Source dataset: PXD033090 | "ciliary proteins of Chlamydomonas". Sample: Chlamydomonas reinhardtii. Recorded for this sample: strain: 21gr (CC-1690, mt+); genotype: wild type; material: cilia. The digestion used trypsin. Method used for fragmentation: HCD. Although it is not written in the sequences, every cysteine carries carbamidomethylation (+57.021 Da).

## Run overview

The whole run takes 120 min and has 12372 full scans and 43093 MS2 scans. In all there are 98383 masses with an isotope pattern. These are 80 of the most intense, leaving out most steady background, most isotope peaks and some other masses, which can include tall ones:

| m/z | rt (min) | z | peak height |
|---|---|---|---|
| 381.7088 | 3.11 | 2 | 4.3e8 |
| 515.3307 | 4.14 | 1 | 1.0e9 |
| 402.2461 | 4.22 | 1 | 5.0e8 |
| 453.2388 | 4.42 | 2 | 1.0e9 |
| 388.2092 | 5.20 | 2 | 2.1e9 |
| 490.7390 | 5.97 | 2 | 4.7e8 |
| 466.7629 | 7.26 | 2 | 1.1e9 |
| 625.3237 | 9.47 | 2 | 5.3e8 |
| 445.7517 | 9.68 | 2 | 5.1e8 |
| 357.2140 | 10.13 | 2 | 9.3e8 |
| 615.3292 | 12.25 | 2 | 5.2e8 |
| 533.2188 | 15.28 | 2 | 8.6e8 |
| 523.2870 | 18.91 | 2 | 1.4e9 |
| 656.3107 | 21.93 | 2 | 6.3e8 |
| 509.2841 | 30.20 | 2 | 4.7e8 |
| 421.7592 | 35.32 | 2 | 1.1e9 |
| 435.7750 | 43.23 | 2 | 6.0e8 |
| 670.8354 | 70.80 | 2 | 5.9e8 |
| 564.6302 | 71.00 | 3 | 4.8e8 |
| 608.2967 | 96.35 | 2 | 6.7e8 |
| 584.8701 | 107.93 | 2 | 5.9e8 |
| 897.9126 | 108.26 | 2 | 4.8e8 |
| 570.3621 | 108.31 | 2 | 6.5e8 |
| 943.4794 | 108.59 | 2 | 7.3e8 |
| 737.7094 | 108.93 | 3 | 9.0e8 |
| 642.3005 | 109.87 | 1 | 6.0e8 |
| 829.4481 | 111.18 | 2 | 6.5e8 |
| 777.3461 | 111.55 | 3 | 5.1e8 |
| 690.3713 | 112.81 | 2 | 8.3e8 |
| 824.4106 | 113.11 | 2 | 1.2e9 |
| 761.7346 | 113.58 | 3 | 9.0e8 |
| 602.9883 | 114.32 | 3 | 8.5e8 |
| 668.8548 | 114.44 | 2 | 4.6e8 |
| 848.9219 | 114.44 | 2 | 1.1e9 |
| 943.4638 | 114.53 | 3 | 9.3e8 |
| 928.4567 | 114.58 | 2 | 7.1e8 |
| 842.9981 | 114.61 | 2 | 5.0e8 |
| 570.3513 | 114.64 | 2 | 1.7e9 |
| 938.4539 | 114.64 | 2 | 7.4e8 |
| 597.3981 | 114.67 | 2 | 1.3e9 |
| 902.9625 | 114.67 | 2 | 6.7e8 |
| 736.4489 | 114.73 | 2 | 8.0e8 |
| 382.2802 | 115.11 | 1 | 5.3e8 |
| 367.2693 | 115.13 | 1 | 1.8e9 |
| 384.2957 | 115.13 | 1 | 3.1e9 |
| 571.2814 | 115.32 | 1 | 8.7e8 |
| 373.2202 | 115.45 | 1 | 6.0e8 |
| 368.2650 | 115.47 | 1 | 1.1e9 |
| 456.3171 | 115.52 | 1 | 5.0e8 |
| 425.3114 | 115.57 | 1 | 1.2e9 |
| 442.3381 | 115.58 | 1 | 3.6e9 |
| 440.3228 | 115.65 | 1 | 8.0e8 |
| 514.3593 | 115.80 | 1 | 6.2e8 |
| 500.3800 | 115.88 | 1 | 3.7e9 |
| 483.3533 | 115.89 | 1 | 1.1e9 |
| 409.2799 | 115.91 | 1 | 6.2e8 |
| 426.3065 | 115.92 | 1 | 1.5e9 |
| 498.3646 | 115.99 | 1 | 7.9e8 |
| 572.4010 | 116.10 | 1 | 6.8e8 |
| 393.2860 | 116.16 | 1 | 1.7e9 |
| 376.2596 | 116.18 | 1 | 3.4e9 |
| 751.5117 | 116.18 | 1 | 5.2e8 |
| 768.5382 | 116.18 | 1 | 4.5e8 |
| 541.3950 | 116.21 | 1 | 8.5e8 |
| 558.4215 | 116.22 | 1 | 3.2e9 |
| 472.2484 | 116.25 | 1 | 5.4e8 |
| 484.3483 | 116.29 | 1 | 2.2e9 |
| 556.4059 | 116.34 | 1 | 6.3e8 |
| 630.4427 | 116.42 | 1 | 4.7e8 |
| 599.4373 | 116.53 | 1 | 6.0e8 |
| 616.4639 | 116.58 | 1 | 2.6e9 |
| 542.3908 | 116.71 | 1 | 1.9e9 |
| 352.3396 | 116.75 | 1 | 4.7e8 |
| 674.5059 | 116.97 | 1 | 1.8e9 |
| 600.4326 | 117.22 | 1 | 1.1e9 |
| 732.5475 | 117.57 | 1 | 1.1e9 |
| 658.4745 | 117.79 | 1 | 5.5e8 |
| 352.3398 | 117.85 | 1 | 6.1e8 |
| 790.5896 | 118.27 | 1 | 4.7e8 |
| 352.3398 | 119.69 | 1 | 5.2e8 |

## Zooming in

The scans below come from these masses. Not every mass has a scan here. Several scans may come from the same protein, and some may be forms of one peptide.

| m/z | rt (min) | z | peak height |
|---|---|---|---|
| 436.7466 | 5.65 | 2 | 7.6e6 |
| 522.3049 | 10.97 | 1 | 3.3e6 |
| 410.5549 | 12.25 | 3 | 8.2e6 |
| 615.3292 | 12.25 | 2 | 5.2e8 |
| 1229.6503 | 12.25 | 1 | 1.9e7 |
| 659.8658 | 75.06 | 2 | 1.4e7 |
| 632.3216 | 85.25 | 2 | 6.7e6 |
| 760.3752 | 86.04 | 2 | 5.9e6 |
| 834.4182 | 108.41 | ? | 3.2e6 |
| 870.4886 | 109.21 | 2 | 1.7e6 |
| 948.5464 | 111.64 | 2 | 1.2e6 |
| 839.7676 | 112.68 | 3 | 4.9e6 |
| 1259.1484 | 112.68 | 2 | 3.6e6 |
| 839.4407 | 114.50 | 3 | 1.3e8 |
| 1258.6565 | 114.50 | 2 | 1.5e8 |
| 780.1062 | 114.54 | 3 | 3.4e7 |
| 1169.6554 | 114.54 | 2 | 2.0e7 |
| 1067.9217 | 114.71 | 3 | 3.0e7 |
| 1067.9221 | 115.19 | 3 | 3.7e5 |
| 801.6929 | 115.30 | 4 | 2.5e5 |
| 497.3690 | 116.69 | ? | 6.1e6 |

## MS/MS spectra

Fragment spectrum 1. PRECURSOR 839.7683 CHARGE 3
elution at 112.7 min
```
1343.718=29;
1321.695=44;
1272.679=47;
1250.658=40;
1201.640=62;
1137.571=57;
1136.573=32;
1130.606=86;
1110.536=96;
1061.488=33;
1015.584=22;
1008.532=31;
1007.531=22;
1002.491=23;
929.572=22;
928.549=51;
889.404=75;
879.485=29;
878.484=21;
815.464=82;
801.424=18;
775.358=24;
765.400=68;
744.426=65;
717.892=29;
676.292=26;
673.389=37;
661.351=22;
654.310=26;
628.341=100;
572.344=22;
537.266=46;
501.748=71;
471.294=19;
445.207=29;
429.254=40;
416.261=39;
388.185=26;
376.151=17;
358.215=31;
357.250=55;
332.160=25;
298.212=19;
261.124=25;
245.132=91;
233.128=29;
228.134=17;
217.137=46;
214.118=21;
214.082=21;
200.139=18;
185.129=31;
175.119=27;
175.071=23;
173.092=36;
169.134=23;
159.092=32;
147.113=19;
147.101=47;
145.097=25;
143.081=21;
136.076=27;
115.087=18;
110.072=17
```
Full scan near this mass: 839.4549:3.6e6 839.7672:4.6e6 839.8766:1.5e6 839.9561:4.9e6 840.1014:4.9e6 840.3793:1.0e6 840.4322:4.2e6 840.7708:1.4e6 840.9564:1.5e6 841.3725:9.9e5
Fragment matches: {"y11": 1130.61, "y8": 815.46, "y7": 744.43, "y12": 1201.64, "y3": 357.25, "y9": 928.55, "y13": 1272.68, "y6": 673.39, "b2": 173.09, "b11": 1061.49, "y14": 1343.72, "imm. Y": 136.08, "int. ATTN": 388.19, "a2": 145.10, "int. PYA": 332.16, "y10": 1015.58, "y21(2+)": 1007.53, "y5": 572.34, "int. AAA": 214.12, "y1": 147.11, "y4": 471.29}
Top candidate: ATPYAGTDAVNIAAAN[+0.9840]SLAATTNPLK
How sure: very high, 98%
From: Uncharacterized protein (CHLRE_09g392867v5, A0A2K3DCH9)

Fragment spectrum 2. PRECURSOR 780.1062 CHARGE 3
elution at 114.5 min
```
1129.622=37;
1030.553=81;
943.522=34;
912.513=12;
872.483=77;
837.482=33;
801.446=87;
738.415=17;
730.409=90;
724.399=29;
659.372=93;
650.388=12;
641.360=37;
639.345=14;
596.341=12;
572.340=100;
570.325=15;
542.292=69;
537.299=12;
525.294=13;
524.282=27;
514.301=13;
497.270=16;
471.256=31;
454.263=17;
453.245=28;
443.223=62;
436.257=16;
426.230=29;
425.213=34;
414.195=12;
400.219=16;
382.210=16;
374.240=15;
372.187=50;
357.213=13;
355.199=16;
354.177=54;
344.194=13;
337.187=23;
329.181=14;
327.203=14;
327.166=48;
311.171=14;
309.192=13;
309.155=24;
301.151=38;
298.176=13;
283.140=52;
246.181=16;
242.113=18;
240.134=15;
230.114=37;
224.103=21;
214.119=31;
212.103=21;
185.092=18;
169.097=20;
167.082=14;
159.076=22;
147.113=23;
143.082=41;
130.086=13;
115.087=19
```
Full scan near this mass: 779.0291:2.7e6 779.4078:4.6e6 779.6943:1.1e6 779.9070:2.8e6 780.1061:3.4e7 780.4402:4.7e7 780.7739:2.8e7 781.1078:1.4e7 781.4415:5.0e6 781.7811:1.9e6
Fragment matches: {"y5": 572.34, "y6": 659.37, "y7": 730.41, "y8": 801.45, "y11": 1030.55, "y9": 872.48, "b7": 542.29, "b6": 443.22, "b5-H2O": 354.18, "b4-H2O": 283.14, "b5": 372.19, "int. PTQ": 327.17, "b2": 143.08, "b4": 301.15, "y12": 1129.62, "int. TQ": 230.11, "b8": 641.36, "y10": 943.52, "b6-H2O": 425.21, "b10-H2O": 837.48, "b3": 214.12, "b9-H2O": 724.40, "b7-H2O": 524.28, "int. PTQ-H2O": 309.16, "y1": 147.11, "int. AS": 159.08, "int. TQ-H2O": 212.10, "int. GPS-H2O": 224.10, "a2": 115.09, "int. PS": 185.09, "int. GPS": 242.11, "int. IGPS": 355.20, "y2": 246.18, "y3": 374.24, "int. TQV": 329.18, "int. TQV-H2O": 311.17, "int. PS-H2O": 167.08, "int. PSI": 298.18, "y1-NH3": 130.09, "a5": 344.19, "y3-NH3": 357.21, "a7": 514.30, "b11": 912.51, "int. SPTQ": 414.20}
Top candidate: AAASAAVVTIGPSIVSAAAASPTQVK
How sure: very high, 99%
From: Uncharacterized protein (CHLRE_09g392867v5, A0A2K3DCH9)

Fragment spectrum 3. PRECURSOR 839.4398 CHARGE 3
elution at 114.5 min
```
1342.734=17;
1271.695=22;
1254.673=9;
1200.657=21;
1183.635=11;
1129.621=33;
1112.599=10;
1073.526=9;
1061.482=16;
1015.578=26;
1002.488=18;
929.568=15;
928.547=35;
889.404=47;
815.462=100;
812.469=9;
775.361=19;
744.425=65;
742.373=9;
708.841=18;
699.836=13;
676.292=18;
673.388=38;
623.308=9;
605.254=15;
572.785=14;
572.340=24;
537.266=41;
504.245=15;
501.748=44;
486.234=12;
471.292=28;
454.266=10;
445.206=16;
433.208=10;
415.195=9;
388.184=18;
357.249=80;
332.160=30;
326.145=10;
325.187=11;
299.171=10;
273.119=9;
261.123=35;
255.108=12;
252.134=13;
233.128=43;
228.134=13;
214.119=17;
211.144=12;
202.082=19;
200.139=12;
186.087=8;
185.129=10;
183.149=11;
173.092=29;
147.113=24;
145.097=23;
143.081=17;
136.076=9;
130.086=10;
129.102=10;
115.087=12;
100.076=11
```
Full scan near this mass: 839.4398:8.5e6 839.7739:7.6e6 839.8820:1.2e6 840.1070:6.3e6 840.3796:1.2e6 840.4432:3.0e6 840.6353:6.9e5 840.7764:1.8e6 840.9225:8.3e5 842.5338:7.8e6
Compared with scan 1, this peptide measures about 0.99 Da lighter. Shared peaks include that scan's y3, y4, y5, y6, y7, y8, y9 and y10. Moved by the same mass: that scan's y11 to 1129.62, y12 to 1200.66, y13 to 1271.70, y14 to 1342.73.
Fragment matches: {"y8": 815.46, "y3": 357.25, "y7": 744.43, "int. PY-CO": 233.13, "y6": 673.39, "y9": 928.55, "int. PY": 261.12, "y11": 1129.62, "int. PYA": 332.16, "b2": 173.09, "y4": 471.29, "y10": 1015.58, "y1": 147.11, "y5": 572.34, "a2": 145.10, "y13": 1271.70, "y12": 1200.66, "int. NS": 202.08, "int. ATTN": 388.18, "y14": 1342.73, "int. AA": 143.08, "int. VN": 214.12, "b11": 1061.48, "b5": 504.25, "int. PYAGTD": 605.25, "int. NI": 228.13, "b3-H2O": 252.13, "int. ANS-H2O": 255.11, "int. AA-CO": 115.09, "int. NI-CO": 200.14, "b5-H2O": 486.23, "int. PL": 211.14, "y12-NH3": 1183.64, "int. NPL": 325.19, "int. PL-CO": 183.15, "y11-NH3": 1112.60, "int. IA": 185.13, "y1-H2O": 129.10, "int. NIA": 299.17, "y1-NH3": 130.09, "y4-NH3": 454.27, "b4": 433.21, "int. ANS": 273.12, "imm. Y": 136.08, "b4-H2O": 415.20, "y13-NH3": 1254.67, "int. AN": 186.09}
Top candidate: ATPYAGTDAVNIAAANSLAATTNPLK
How sure: very high, 99%
From: Uncharacterized protein (CHLRE_09g392867v5, A0A2K3DCH9)

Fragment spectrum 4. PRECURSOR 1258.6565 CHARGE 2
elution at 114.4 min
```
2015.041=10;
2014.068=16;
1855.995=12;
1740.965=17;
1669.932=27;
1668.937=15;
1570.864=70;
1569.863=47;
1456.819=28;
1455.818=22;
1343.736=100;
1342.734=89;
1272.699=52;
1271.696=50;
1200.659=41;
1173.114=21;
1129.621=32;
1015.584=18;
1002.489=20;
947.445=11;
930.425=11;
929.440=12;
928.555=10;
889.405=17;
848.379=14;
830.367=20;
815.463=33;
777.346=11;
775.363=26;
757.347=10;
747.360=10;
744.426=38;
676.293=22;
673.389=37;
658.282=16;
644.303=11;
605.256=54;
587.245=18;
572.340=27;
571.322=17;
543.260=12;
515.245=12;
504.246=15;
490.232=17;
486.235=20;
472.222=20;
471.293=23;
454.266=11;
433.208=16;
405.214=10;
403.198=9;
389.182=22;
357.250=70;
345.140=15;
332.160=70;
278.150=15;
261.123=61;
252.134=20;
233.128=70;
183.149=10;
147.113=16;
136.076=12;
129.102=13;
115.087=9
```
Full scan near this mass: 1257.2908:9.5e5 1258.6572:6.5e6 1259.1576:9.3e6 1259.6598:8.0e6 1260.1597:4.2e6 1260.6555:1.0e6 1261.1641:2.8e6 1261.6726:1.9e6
Same neutral mass as scan 3, in a different charge state and at about the same time. The peaks in common include scan 3's y7, y8, y9, y10, y11, y12, y13 and y14.
Fragment matches: {"y14 13C": 1343.74, "y14": 1342.73, "int. PY-CO": 233.13, "y3": 357.25, "y16 13C": 1570.86, "int. PYA": 332.16, "int. PY": 261.12, "int. PYAGTD": 605.26, "y13 13C": 1272.70, "y13": 1271.70, "y16": 1569.86, "y12": 1200.66, "y7": 744.43, "y6": 673.39, "y8": 815.46, "y11": 1129.62, "y15 13C": 1456.82, "y5": 572.34, "y17 13C": 1669.93, "y4": 471.29, "int. PYAG": 389.18, "y15": 1455.82, "b3-H2O": 252.13, "b5-H2O": 486.24, "b9-H2O": 830.37, "y10": 1015.58, "int. PYAGT": 490.23, "y1": 147.11, "b4": 433.21, "y17": 1668.94, "b5": 504.25, "int. AGTD": 345.14, "b9": 848.38, "y1-H2O": 129.10, "b6-H2O": 543.26, "imm. Y": 136.08, "b10-H2O": 929.44, "b7-H2O": 644.30, "b10": 947.45, "b8": 777.35, "y4-NH3": 454.27, "y9": 928.56, "a4": 405.21}
Top candidate: ATPYAGTDAVNIAAANSLAATTNPLK
How sure: very high, 99%
From: Uncharacterized protein (CHLRE_09g392867v5, A0A2K3DCH9)

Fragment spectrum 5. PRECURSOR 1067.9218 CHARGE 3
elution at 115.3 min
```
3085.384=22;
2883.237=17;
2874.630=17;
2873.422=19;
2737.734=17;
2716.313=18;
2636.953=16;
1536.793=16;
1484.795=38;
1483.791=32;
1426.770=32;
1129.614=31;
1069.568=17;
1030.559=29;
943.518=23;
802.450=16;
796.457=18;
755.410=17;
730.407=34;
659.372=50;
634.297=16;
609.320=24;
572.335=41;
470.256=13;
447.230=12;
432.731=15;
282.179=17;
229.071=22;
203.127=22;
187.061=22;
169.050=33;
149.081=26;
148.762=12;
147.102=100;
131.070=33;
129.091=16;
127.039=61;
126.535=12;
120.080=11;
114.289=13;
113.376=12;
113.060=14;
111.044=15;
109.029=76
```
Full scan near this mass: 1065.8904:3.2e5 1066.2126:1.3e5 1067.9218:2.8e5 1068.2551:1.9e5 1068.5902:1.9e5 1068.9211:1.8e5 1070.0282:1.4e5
Compared with scan 2, the neutral mass is about 863.45 Da heavier. The peaks in common include scan 2's y5, y6, y7, y10, y11 and y12.
Fragment matches: {"y6": 659.37, "y5": 572.34, "y16 13C": 1484.80, "y7": 730.41, "y15": 1426.77, "y16": 1483.79, "y12": 1129.61, "y11": 1030.56, "y10": 943.52, "b4-H2O": 447.23}
Top candidate: YTTVATLNAAASAAVVTIGPSIVSAAAASPTQVK
How sure: low, 60%
From: Uncharacterized protein (CHLRE_09g392867v5, A0A2K3DCH9), if the peptide is right

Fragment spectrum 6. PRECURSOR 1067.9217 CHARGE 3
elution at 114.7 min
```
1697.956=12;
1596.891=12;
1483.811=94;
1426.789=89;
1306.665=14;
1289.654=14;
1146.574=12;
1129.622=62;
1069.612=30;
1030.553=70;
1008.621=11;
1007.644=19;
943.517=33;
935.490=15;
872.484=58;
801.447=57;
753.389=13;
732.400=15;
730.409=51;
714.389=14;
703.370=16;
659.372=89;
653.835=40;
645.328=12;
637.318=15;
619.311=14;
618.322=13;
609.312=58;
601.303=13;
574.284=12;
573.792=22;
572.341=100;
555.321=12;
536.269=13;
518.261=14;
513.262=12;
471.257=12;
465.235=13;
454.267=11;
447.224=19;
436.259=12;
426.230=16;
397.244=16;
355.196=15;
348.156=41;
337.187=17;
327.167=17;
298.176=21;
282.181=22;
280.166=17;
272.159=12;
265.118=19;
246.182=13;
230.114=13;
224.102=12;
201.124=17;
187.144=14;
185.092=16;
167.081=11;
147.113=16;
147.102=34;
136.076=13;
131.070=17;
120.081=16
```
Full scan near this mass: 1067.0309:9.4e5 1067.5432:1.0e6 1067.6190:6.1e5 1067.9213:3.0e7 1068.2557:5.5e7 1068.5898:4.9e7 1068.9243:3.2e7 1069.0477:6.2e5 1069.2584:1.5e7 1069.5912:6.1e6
Against scan 2, this peptide measures about 863.45 Da heavier. Recurring here: that scan's y5, y6, y7, y8, y9, y10, y11 and y12. Moved by the same mass: scan 2's b6 to 1306.67 (b14 here).
Fragment matches: {"y5": 572.34, "y16": 1483.81, "y6": 659.37, "y15": 1426.79, "y11": 1030.55, "y12": 1129.62, "y9": 872.48, "y8": 801.45, "y7": 730.41, "b3-H2O": 348.16, "y10": 943.52, "int. PSI": 298.18, "b4-H2O": 447.22, "b2": 265.12, "int. PSI-H2O": 280.17, "int. TV": 201.12, "int. PTQ": 327.17, "int. PSIV": 397.24, "y1": 147.11, "int. PS": 185.09, "int. IGPS": 355.20, "b6": 637.32, "b9": 935.49, "b6-H2O": 619.31, "b5-H2O": 518.26, "b14": 1306.67, "b4": 465.24, "imm. Y": 136.08, "y2": 246.18, "int. TQ": 230.11, "b5": 536.27, "y17": 1596.89, "y18": 1697.96, "b12-H2O": 1146.57, "int. TVA": 272.16, "int. PS-H2O": 167.08}
Top candidate: YTTVATLNAAASAAVVTIGPSIVSAAAASPTQVK
How sure: very high, 99%
From: Uncharacterized protein (CHLRE_09g392867v5, A0A2K3DCH9)

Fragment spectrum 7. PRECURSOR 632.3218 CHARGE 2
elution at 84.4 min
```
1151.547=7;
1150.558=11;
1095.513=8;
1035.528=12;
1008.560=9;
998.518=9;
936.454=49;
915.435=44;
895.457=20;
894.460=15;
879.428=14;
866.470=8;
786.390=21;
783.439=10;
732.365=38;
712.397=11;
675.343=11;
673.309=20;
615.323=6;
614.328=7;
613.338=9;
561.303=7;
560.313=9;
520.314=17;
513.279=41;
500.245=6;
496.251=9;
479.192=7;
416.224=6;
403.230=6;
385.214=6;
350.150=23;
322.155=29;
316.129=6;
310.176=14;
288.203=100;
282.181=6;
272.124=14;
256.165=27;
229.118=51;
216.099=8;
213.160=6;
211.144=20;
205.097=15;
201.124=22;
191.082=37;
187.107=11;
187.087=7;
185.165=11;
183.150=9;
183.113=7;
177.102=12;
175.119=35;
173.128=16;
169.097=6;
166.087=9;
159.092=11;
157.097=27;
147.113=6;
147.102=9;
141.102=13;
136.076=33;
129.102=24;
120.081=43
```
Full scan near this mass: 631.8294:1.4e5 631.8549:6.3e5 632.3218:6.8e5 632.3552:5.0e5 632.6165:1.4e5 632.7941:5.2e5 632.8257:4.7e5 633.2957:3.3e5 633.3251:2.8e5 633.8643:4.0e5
Fragment matches: {"y2": 288.20, "b2": 229.12, "y9": 936.45, "imm. F": 120.08, "y7": 732.37, "y1": 175.12, "a2": 201.12, "b3-H2O": 310.18, "int. DVG": 272.12, "y8": 879.43, "y10": 1035.53, "y6": 675.34, "y11": 1150.56, "y5": 561.30, "y3": 403.23}
Top candidate: IDVGFGNSAN[+0.9840]LR
How sure: very high, 98%
From: Uncharacterized protein (CHLRE_09g392867v5, A0A2K3DCH9)

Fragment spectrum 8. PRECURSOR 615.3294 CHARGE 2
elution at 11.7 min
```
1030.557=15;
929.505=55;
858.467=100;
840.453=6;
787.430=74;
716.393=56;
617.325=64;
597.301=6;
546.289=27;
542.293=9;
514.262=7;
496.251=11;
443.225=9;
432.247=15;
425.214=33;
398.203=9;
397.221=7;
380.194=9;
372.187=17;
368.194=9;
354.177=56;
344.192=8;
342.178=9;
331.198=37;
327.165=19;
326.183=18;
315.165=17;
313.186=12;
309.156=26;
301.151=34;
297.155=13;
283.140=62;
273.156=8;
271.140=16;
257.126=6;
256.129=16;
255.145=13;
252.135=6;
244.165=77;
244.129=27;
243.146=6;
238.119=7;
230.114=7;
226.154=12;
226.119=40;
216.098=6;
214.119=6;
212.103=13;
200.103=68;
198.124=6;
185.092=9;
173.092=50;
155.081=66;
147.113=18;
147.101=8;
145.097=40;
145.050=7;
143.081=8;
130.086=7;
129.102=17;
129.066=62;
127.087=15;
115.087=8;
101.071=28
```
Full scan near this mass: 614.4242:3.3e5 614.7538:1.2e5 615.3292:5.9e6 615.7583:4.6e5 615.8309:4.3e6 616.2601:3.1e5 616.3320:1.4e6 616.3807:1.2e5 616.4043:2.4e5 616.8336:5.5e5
Fragment matches: {"y9": 858.47, "y2": 244.17, "y8": 787.43, "b3": 200.10, "int. AT-H2O": 155.08, "y6": 617.33, "b2": 129.07, "b4-H2O": 283.14, "b5-H2O": 354.18, "y7": 716.39, "y10": 929.51, "int. AT": 173.09, "int. AAT-H2O": 226.12, "int. AT-CO": 145.10, "y3": 331.20, "b4": 301.15, "b6-H2O": 425.21, "a2": 101.07, "int. AAT": 244.13, "y5": 546.29, "y1": 147.11, "y1-H2O": 129.10, "b5": 372.19, "int. AATA": 315.17, "y11": 1030.56, "y4": 432.25, "y3-H2O": 313.19, "y2-H2O": 226.15, "b7-H2O": 496.25, "b6": 443.23, "int. SP": 185.09, "y12-H2O(2+)": 542.29, "int. AA": 143.08, "a4": 273.16, "int. AA-CO": 115.09, "a5": 344.19, "b7": 514.26, "y1-NH3": 130.09, "y9-H2O": 840.45, "int. NT": 216.10, "int. AAA": 214.12}
Top candidate: GAATAAAVANTSPK
How sure: very high, 99%
From: Uncharacterized protein (CHLRE_09g392867v5, A0A2K3DCH9)

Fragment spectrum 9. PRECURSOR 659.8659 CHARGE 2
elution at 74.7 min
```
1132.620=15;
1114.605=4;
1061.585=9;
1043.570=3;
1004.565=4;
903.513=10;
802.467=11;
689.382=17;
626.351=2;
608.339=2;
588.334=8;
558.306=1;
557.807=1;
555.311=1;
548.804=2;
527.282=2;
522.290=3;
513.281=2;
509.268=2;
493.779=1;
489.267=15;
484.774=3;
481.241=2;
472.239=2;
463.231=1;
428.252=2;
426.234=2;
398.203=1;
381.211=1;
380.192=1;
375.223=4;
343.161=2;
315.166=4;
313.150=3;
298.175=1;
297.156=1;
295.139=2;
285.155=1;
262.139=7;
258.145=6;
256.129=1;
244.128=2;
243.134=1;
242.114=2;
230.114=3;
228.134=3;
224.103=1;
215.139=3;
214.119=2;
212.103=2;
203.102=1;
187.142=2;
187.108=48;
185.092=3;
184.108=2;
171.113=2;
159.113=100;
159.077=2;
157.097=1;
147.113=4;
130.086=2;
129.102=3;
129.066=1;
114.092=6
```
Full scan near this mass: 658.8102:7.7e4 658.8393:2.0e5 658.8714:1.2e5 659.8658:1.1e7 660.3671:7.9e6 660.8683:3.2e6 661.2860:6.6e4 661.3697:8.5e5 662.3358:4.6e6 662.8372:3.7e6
Fragment matches: {"a2": 159.11, "b2": 187.11, "y6": 689.38, "y4": 489.27, "y11": 1132.62, "y7": 802.47, "y8": 903.51, "y10": 1061.59, "y5": 588.33, "y2": 262.14, "b3": 258.15, "b4": 315.17, "y1": 147.11, "y3": 375.22, "y11-H2O": 1114.61, "y9": 1004.57, "int. AGT": 230.11, "int. TL": 215.14, "int. TT-H2O": 185.09, "y1-H2O": 129.10, "y10-H2O(2+)": 522.29, "int. NL": 228.13, "y10-H2O": 1043.57, "int. LTVN": 428.25, "y4-NH3": 472.24, "int. AGT-H2O": 212.10, "int. TL-CO": 187.14, "y1-NH3": 130.09, "int. NLD": 343.16, "y2-H2O": 244.13, "int. VA": 171.11, "int. GT": 159.08, "int. VN": 214.12, "y9-H2O(2+)": 493.78, "b5-H2O": 398.20, "int. AG": 129.07, "int. TT": 203.10, "b4-H2O": 297.16, "y11-H2O(2+) 13C": 558.31, "y11-H2O(2+)": 557.81}
Top candidate: SVAGTTLTVNLDK
How sure: very high, 99%
From: Uncharacterized protein (CHLRE_09g392867v5, A0A2K3DCH9)

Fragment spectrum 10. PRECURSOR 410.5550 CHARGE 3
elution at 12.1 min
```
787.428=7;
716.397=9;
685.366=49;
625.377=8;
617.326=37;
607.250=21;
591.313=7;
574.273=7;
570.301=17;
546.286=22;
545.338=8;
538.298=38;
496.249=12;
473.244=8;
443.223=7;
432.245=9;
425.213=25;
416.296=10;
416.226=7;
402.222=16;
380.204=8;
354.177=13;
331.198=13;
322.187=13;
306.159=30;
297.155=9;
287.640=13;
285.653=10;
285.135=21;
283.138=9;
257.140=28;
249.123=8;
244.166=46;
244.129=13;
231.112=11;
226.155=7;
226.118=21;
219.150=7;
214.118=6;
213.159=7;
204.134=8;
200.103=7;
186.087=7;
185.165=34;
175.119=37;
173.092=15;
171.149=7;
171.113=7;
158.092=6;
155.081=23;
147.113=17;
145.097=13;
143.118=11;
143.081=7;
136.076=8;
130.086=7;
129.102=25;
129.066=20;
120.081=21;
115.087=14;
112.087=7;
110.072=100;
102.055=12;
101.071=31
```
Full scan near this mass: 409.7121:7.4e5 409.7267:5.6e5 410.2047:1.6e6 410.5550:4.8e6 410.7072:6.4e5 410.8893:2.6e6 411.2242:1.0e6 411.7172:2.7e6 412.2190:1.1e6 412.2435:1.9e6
The same neutral mass as scan 8, in a different charge state and at about the same time. The peaks in common include that scan's y1, y2, y3, y4, y5, y6, y7 and y8.
Fragment matches: {"y2": 244.17, "y6": 617.33, "a2": 101.07, "y1-H2O": 129.10, "b6-H2O": 425.21, "y5": 546.29, "int. AAT-H2O": 226.12, "b2": 129.07, "y1": 147.11, "int. AAT": 244.13, "y3": 331.20, "b5-H2O": 354.18, "b7-H2O": 496.25, "y7": 716.40, "b4-H2O": 283.14, "y4": 432.25, "b3": 200.10, "y2-H2O": 226.16, "y1-NH3": 130.09, "b6": 443.22, "y8": 787.43, "int. AAA": 214.12}
Top candidate: GAATAAAVANTSPK
How sure: very high, 99%
From: Uncharacterized protein (CHLRE_09g392867v5, A0A2K3DCH9)

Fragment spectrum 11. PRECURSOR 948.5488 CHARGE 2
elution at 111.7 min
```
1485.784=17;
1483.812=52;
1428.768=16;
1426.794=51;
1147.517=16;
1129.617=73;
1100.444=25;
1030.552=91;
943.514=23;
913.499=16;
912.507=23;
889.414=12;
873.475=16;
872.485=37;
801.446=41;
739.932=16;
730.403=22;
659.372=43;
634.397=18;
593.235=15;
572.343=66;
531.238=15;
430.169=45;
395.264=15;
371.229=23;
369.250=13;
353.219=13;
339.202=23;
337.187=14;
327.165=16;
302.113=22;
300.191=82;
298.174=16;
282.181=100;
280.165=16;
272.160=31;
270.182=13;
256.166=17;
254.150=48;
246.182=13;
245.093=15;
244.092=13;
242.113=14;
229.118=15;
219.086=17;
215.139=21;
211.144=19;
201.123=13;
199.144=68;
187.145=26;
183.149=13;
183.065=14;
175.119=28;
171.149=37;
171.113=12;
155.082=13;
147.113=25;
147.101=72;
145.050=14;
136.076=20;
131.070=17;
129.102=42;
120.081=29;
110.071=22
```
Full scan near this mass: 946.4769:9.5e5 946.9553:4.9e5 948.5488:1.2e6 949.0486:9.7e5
Relative to scan 2, the neutral mass is about 442.21 Da lighter. Recurring here: that scan's y5, y6, y7, y8, y9, y10, y11 and y12. Shifted by that mass: that scan's b8 to 199.14 (b2 here).
Fragment matches: {"b3-H2O": 282.18, "y11": 1030.55, "b3": 300.19, "y12": 1129.62, "b2": 199.14, "y5": 572.34, "y16": 1483.81, "y15": 1426.79, "int. TIG-H2O": 254.15, "y6": 659.37, "y1-H2O": 129.10, "y8": 801.45, "a2": 171.15, "y9": 872.49, "int. TIG": 272.16, "int. TI-CO": 187.15, "y1": 147.11, "y10": 943.51, "int. VTIG": 371.23, "y7": 730.40, "int. TI": 215.14, "int. PSI": 298.17, "int. PTQ": 327.17, "int. PSI-H2O": 280.17, "b4-H2O": 395.26, "int. GPS": 242.11, "int. GP": 155.08, "y2": 246.18, "int. VT": 201.12, "int. IG": 171.11}
Top candidate: VVTIGPSIVSAAAASPTQVK
How sure: very high, 99%
From: Uncharacterized protein (CHLRE_09g392867v5, A0A2K3DCH9)

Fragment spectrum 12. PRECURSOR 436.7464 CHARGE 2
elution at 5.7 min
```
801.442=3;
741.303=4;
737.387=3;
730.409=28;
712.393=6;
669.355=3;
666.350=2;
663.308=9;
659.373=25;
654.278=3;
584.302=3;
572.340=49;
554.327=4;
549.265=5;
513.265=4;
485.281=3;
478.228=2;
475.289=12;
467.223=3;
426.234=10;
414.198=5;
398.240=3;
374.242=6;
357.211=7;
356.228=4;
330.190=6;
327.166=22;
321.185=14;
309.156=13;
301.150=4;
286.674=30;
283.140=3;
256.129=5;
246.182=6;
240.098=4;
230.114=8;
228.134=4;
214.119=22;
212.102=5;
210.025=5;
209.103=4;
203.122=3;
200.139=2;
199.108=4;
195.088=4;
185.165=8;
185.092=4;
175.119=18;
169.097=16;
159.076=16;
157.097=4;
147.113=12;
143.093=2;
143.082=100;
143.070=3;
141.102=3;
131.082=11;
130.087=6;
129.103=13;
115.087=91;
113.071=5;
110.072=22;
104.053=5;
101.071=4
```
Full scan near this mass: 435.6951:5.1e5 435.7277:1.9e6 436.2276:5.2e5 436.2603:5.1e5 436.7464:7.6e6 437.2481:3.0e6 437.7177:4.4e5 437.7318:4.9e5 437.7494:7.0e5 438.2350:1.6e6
Relative to scan 11, the neutral mass is about 1023.60 Da lighter. Shared peaks include scan 11's y1, y2, y5, y6, y7 and y8.
Fragment matches: {"b2": 143.08, "a2": 115.09, "y5": 572.34, "y5(2+)": 286.67, "y7": 730.41, "y6": 659.37, "b3": 214.12, "int. PTQ": 327.17, "int. AS": 159.08, "y6-H2O(2+)": 321.19, "y1-H2O": 129.10, "int. PTQ-H2O": 309.16, "y1": 147.11, "y4": 475.29, "int. AS-CO": 131.08, "int. PTQV": 426.23, "int. TQ": 230.11, "y3-NH3": 357.21, "y2": 246.18, "y6(2+)": 330.19, "y3": 374.24, "y1-NH3": 130.09, "y7-H2O": 712.39, "int. SPTQ": 414.20, "int. ASP": 256.13, "int. TQ-H2O": 212.10, "y5-H2O": 554.33, "b4": 301.15, "int. SP-CO": 157.10, "int. SP": 185.09, "imm. Q": 101.07, "int. QV": 228.13, "y3-H2O": 356.23, "int. PT": 199.11, "b4-H2O": 283.14, "y8": 801.44, "int. QV-CO": 200.14}
Top candidate: AAASPTQVK
How sure: very high, 99%
From: Uncharacterized protein (CHLRE_09g392867v5, A0A2K3DCH9)

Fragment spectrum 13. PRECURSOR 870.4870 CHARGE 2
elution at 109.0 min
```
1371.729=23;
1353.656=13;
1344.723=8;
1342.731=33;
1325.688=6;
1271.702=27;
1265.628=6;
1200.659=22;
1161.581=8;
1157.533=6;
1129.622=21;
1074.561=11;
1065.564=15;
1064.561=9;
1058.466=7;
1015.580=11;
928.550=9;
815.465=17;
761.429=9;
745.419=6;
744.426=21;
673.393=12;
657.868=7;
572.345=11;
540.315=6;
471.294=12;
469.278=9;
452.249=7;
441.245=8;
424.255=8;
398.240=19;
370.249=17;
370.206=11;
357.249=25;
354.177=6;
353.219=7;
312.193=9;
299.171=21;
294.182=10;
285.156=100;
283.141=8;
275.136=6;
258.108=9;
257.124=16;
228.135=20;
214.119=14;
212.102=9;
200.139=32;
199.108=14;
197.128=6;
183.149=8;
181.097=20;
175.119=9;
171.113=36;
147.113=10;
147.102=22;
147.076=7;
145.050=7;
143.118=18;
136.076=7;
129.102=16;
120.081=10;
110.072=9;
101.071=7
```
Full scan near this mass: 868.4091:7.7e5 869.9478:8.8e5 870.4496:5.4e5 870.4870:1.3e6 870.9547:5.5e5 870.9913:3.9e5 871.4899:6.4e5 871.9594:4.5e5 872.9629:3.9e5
Compared with scan 3, the neutral mass is about 776.34 Da lighter. The peaks in common include that scan's y7, y8, y9, y10, y11, y12, y13 and y14.
Fragment matches: {"b3": 285.16, "b2": 171.11, "y14": 1342.73, "int. NI-CO": 200.14, "y13": 1271.70, "y3": 357.25, "y12": 1200.66, "y11": 1129.62, "int. NIA": 299.17, "y7": 744.43, "int. NI": 228.14, "b4": 398.24, "a2": 143.12, "a4": 370.25, "y8": 815.47, "int. AAN": 257.12, "y1-H2O": 129.10, "int. VN": 214.12, "y4": 471.29, "y6": 673.39, "y10": 1015.58, "int. NIAA": 370.21, "y5": 572.35, "y1": 147.11, "y9": 928.55, "b5": 469.28, "int. NP": 212.10, "b5-NH3": 452.25, "b6": 540.32}
Top candidate: AVNIAAANSLAATTNPLK
How sure: very high, 99%
From: Uncharacterized protein (CHLRE_09g392867v5, A0A2K3DCH9)

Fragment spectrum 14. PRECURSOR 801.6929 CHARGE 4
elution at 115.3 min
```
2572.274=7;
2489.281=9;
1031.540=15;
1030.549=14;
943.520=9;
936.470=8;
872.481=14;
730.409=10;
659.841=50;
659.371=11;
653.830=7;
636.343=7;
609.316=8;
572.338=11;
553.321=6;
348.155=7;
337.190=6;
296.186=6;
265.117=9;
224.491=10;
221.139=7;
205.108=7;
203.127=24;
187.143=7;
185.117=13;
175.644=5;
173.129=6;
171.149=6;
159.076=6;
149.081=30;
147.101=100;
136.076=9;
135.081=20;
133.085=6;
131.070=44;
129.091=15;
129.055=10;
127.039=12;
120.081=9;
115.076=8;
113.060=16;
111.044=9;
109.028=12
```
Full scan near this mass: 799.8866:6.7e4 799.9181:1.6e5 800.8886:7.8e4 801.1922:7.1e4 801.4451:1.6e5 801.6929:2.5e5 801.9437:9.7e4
Fragment matches: {"y11": 1030.55, "y9": 872.48, "y6": 659.37, "y5": 572.34, "y7": 730.41, "imm. Y": 136.08, "b2": 265.12, "y10": 943.52, "b3-H2O": 348.16}
Top candidate: YTTVATLNAAASAAVVTIGPSIVSAAAASPTQVK picked at isotope +2
How sure: low, 60%
From: Uncharacterized protein (CHLRE_09g392867v5, A0A2K3DCH9), if the peptide is right

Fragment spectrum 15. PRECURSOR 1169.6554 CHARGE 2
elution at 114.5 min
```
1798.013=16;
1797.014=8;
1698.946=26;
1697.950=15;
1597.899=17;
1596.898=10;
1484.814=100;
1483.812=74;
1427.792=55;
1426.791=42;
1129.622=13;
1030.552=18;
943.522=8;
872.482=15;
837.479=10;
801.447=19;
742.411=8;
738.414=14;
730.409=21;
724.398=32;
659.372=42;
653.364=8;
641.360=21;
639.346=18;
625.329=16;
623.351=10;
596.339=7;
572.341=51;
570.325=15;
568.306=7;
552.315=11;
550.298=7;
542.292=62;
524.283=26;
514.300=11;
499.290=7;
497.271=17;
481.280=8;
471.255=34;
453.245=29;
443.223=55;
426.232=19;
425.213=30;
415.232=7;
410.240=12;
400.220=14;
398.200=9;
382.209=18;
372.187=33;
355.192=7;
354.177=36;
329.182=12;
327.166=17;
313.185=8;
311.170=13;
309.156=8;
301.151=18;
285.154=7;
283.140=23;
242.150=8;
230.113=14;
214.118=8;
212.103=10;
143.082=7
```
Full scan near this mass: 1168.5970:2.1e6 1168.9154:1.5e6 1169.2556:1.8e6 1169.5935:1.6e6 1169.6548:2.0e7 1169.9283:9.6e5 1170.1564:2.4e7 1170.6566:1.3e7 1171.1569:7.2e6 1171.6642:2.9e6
Same neutral mass as scan 2, at another charge and at about the same time. The peaks in common include that scan's y5, y6, y7, y8, y9, y10, y11 and y12.
Fragment matches: {"y16 13C": 1484.81, "y16": 1483.81, "b7": 542.29, "y15 13C": 1427.79, "b6": 443.22, "y5": 572.34, "y15": 1426.79, "y6": 659.37, "b5-H2O": 354.18, "b5": 372.19, "b9-H2O": 724.40, "b6-H2O": 425.21, "b7-H2O": 524.28, "y18 13C": 1698.95, "b4-H2O": 283.14, "b8": 641.36, "y7": 730.41, "y8": 801.45, "int. PTQV": 426.23, "b4": 301.15, "y11": 1030.55, "int. PTQ": 327.17, "y17 13C": 1597.90, "y19 13C": 1798.01, "y9": 872.48, "y18": 1697.95, "int. TQ": 230.11, "int. TQV-H2O": 311.17, "y12": 1129.62, "int. TQV": 329.18, "a7": 514.30, "int. TQ-H2O": 212.10, "b10-H2O": 837.48, "y17": 1596.90, "b8-H2O": 623.35, "b3": 214.12, "b9": 742.41, "y10": 943.52, "y19": 1797.01, "int. AAV": 242.15, "int. PTQ-H2O": 309.16, "a6": 415.23, "int. AAAA": 285.15, "b2": 143.08}
Top candidate: AAASAAVVTIGPSIVSAAAASPTQVK
How sure: very high, 99%
From: Uncharacterized protein (CHLRE_09g392867v5, A0A2K3DCH9)

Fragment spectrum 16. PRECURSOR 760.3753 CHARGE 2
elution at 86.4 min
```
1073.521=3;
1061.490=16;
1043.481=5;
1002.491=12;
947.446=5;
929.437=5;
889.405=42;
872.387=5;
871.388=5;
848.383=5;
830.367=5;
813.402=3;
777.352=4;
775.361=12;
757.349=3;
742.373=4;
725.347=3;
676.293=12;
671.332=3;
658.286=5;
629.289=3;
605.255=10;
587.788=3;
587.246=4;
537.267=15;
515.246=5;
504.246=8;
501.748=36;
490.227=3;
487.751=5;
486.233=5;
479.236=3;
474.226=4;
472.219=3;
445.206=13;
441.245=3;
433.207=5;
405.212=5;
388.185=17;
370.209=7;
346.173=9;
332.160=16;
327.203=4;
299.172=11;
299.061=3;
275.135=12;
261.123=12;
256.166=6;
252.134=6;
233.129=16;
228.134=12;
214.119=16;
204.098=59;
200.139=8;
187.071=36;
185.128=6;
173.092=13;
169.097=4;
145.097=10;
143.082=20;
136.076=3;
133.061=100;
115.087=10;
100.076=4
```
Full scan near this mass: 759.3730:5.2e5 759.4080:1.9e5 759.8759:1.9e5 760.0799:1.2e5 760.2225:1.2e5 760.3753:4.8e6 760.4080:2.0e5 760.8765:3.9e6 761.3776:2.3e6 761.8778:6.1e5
Relative to scan 3, this peptide measures about 996.56 Da lighter. Recurring here: scan 3's b2, b4, b5 and b11. Moved by the same mass: scan 3's y11 to 133.06 (y1 here), y12 to 204.10 (y2 here), y13 to 275.14 (y3 here), y14 to 346.17 (y4 here).
Fragment matches: {"y1": 133.06, "y2": 204.10, "y2-NH3": 187.07, "int. AA": 143.08, "int. VN": 214.12, "b11": 1061.49, "int. PYA": 332.16, "int. PY-CO": 233.13, "b2": 173.09, "int. PY": 261.12, "y3": 275.14, "int. NI": 228.13, "int. NIA": 299.17, "int. PYAGTD": 605.26, "int. AA-CO": 115.09, "a2": 145.10, "y4": 346.17, "b5": 504.25, "int. NI-CO": 200.14, "int. NIAA": 370.21, "int. IAA": 256.17, "b3-H2O": 252.13, "int. IA": 185.13, "b5-H2O": 486.23, "b10-H2O": 929.44, "b9": 848.38, "b11-H2O": 1043.48, "b4": 433.21, "b9-H2O": 830.37, "b10": 947.45, "a4": 405.21, "int. VNI": 327.20, "int. PYAGT": 490.23, "imm. Y": 136.08}
Top candidate: ATPYAGTDAVNIAAAN
How sure: high, 95%
From: Uncharacterized protein (CHLRE_09g392867v5, A0A2K3DCH9)

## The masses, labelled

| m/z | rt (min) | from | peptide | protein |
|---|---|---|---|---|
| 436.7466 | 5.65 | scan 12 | AAASPTQVK | Uncharacterized protein (A0A2K3DCH9) |
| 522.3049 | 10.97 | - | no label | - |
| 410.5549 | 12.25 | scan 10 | GAATAAAVANTSPK | Uncharacterized protein (A0A2K3DCH9) |
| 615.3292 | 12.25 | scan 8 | GAATAAAVANTSPK | Uncharacterized protein (A0A2K3DCH9) |
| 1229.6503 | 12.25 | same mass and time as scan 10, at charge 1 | GAATAAAVANTSPK | Uncharacterized protein (A0A2K3DCH9) |
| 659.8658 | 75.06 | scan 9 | SVAGTTLTVNLDK | Uncharacterized protein (A0A2K3DCH9) |
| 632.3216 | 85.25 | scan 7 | IDVGFGNSAN[+0.9840]LR | Uncharacterized protein (A0A2K3DCH9) |
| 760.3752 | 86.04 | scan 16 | ATPYAGTDAVNIAAAN | Uncharacterized protein (A0A2K3DCH9) |
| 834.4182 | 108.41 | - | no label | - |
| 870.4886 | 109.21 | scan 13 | AVNIAAANSLAATTNPLK | Uncharacterized protein (A0A2K3DCH9) |
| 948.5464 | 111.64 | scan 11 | VVTIGPSIVSAAAASPTQVK | Uncharacterized protein (A0A2K3DCH9) |
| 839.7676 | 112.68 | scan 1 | ATPYAGTDAVNIAAAN[+0.9840]SLAATTNPLK | Uncharacterized protein (A0A2K3DCH9) |
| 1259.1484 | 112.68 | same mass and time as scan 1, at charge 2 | ATPYAGTDAVNIAAAN[+0.9840]SLAATTNPLK | Uncharacterized protein (A0A2K3DCH9) |
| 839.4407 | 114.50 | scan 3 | ATPYAGTDAVNIAAANSLAATTNPLK | Uncharacterized protein (A0A2K3DCH9) |
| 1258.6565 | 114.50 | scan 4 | ATPYAGTDAVNIAAANSLAATTNPLK | Uncharacterized protein (A0A2K3DCH9) |
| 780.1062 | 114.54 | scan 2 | AAASAAVVTIGPSIVSAAAASPTQVK | Uncharacterized protein (A0A2K3DCH9) |
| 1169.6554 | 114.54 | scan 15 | AAASAAVVTIGPSIVSAAAASPTQVK | Uncharacterized protein (A0A2K3DCH9) |
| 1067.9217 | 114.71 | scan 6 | YTTVATLNAAASAAVVTIGPSIVSAAAASPTQVK | Uncharacterized protein (A0A2K3DCH9) |
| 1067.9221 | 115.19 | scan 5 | YTTVATLNAAASAAVVTIGPSIVSAAAASPTQVK (uncertain) | Uncharacterized protein (A0A2K3DCH9), if the peptide is right |
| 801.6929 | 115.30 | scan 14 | YTTVATLNAAASAAVVTIGPSIVSAAAASPTQVK picked at isotope +2 (uncertain) | Uncharacterized protein (A0A2K3DCH9), if the peptide is right |
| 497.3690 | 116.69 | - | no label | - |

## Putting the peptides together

- Scans 1, 2, 3, 4, 6, 7, 8, 9, 10, 11, 12, 13, 15 and 16: 10 peptides of Uncharacterized protein (CHLRE_09g392867v5, A0A2K3DCH9). These scans cover residues 2945-3004 and 3042-3080 of its 4389 residues. Scans 5 and 14 may belong here too.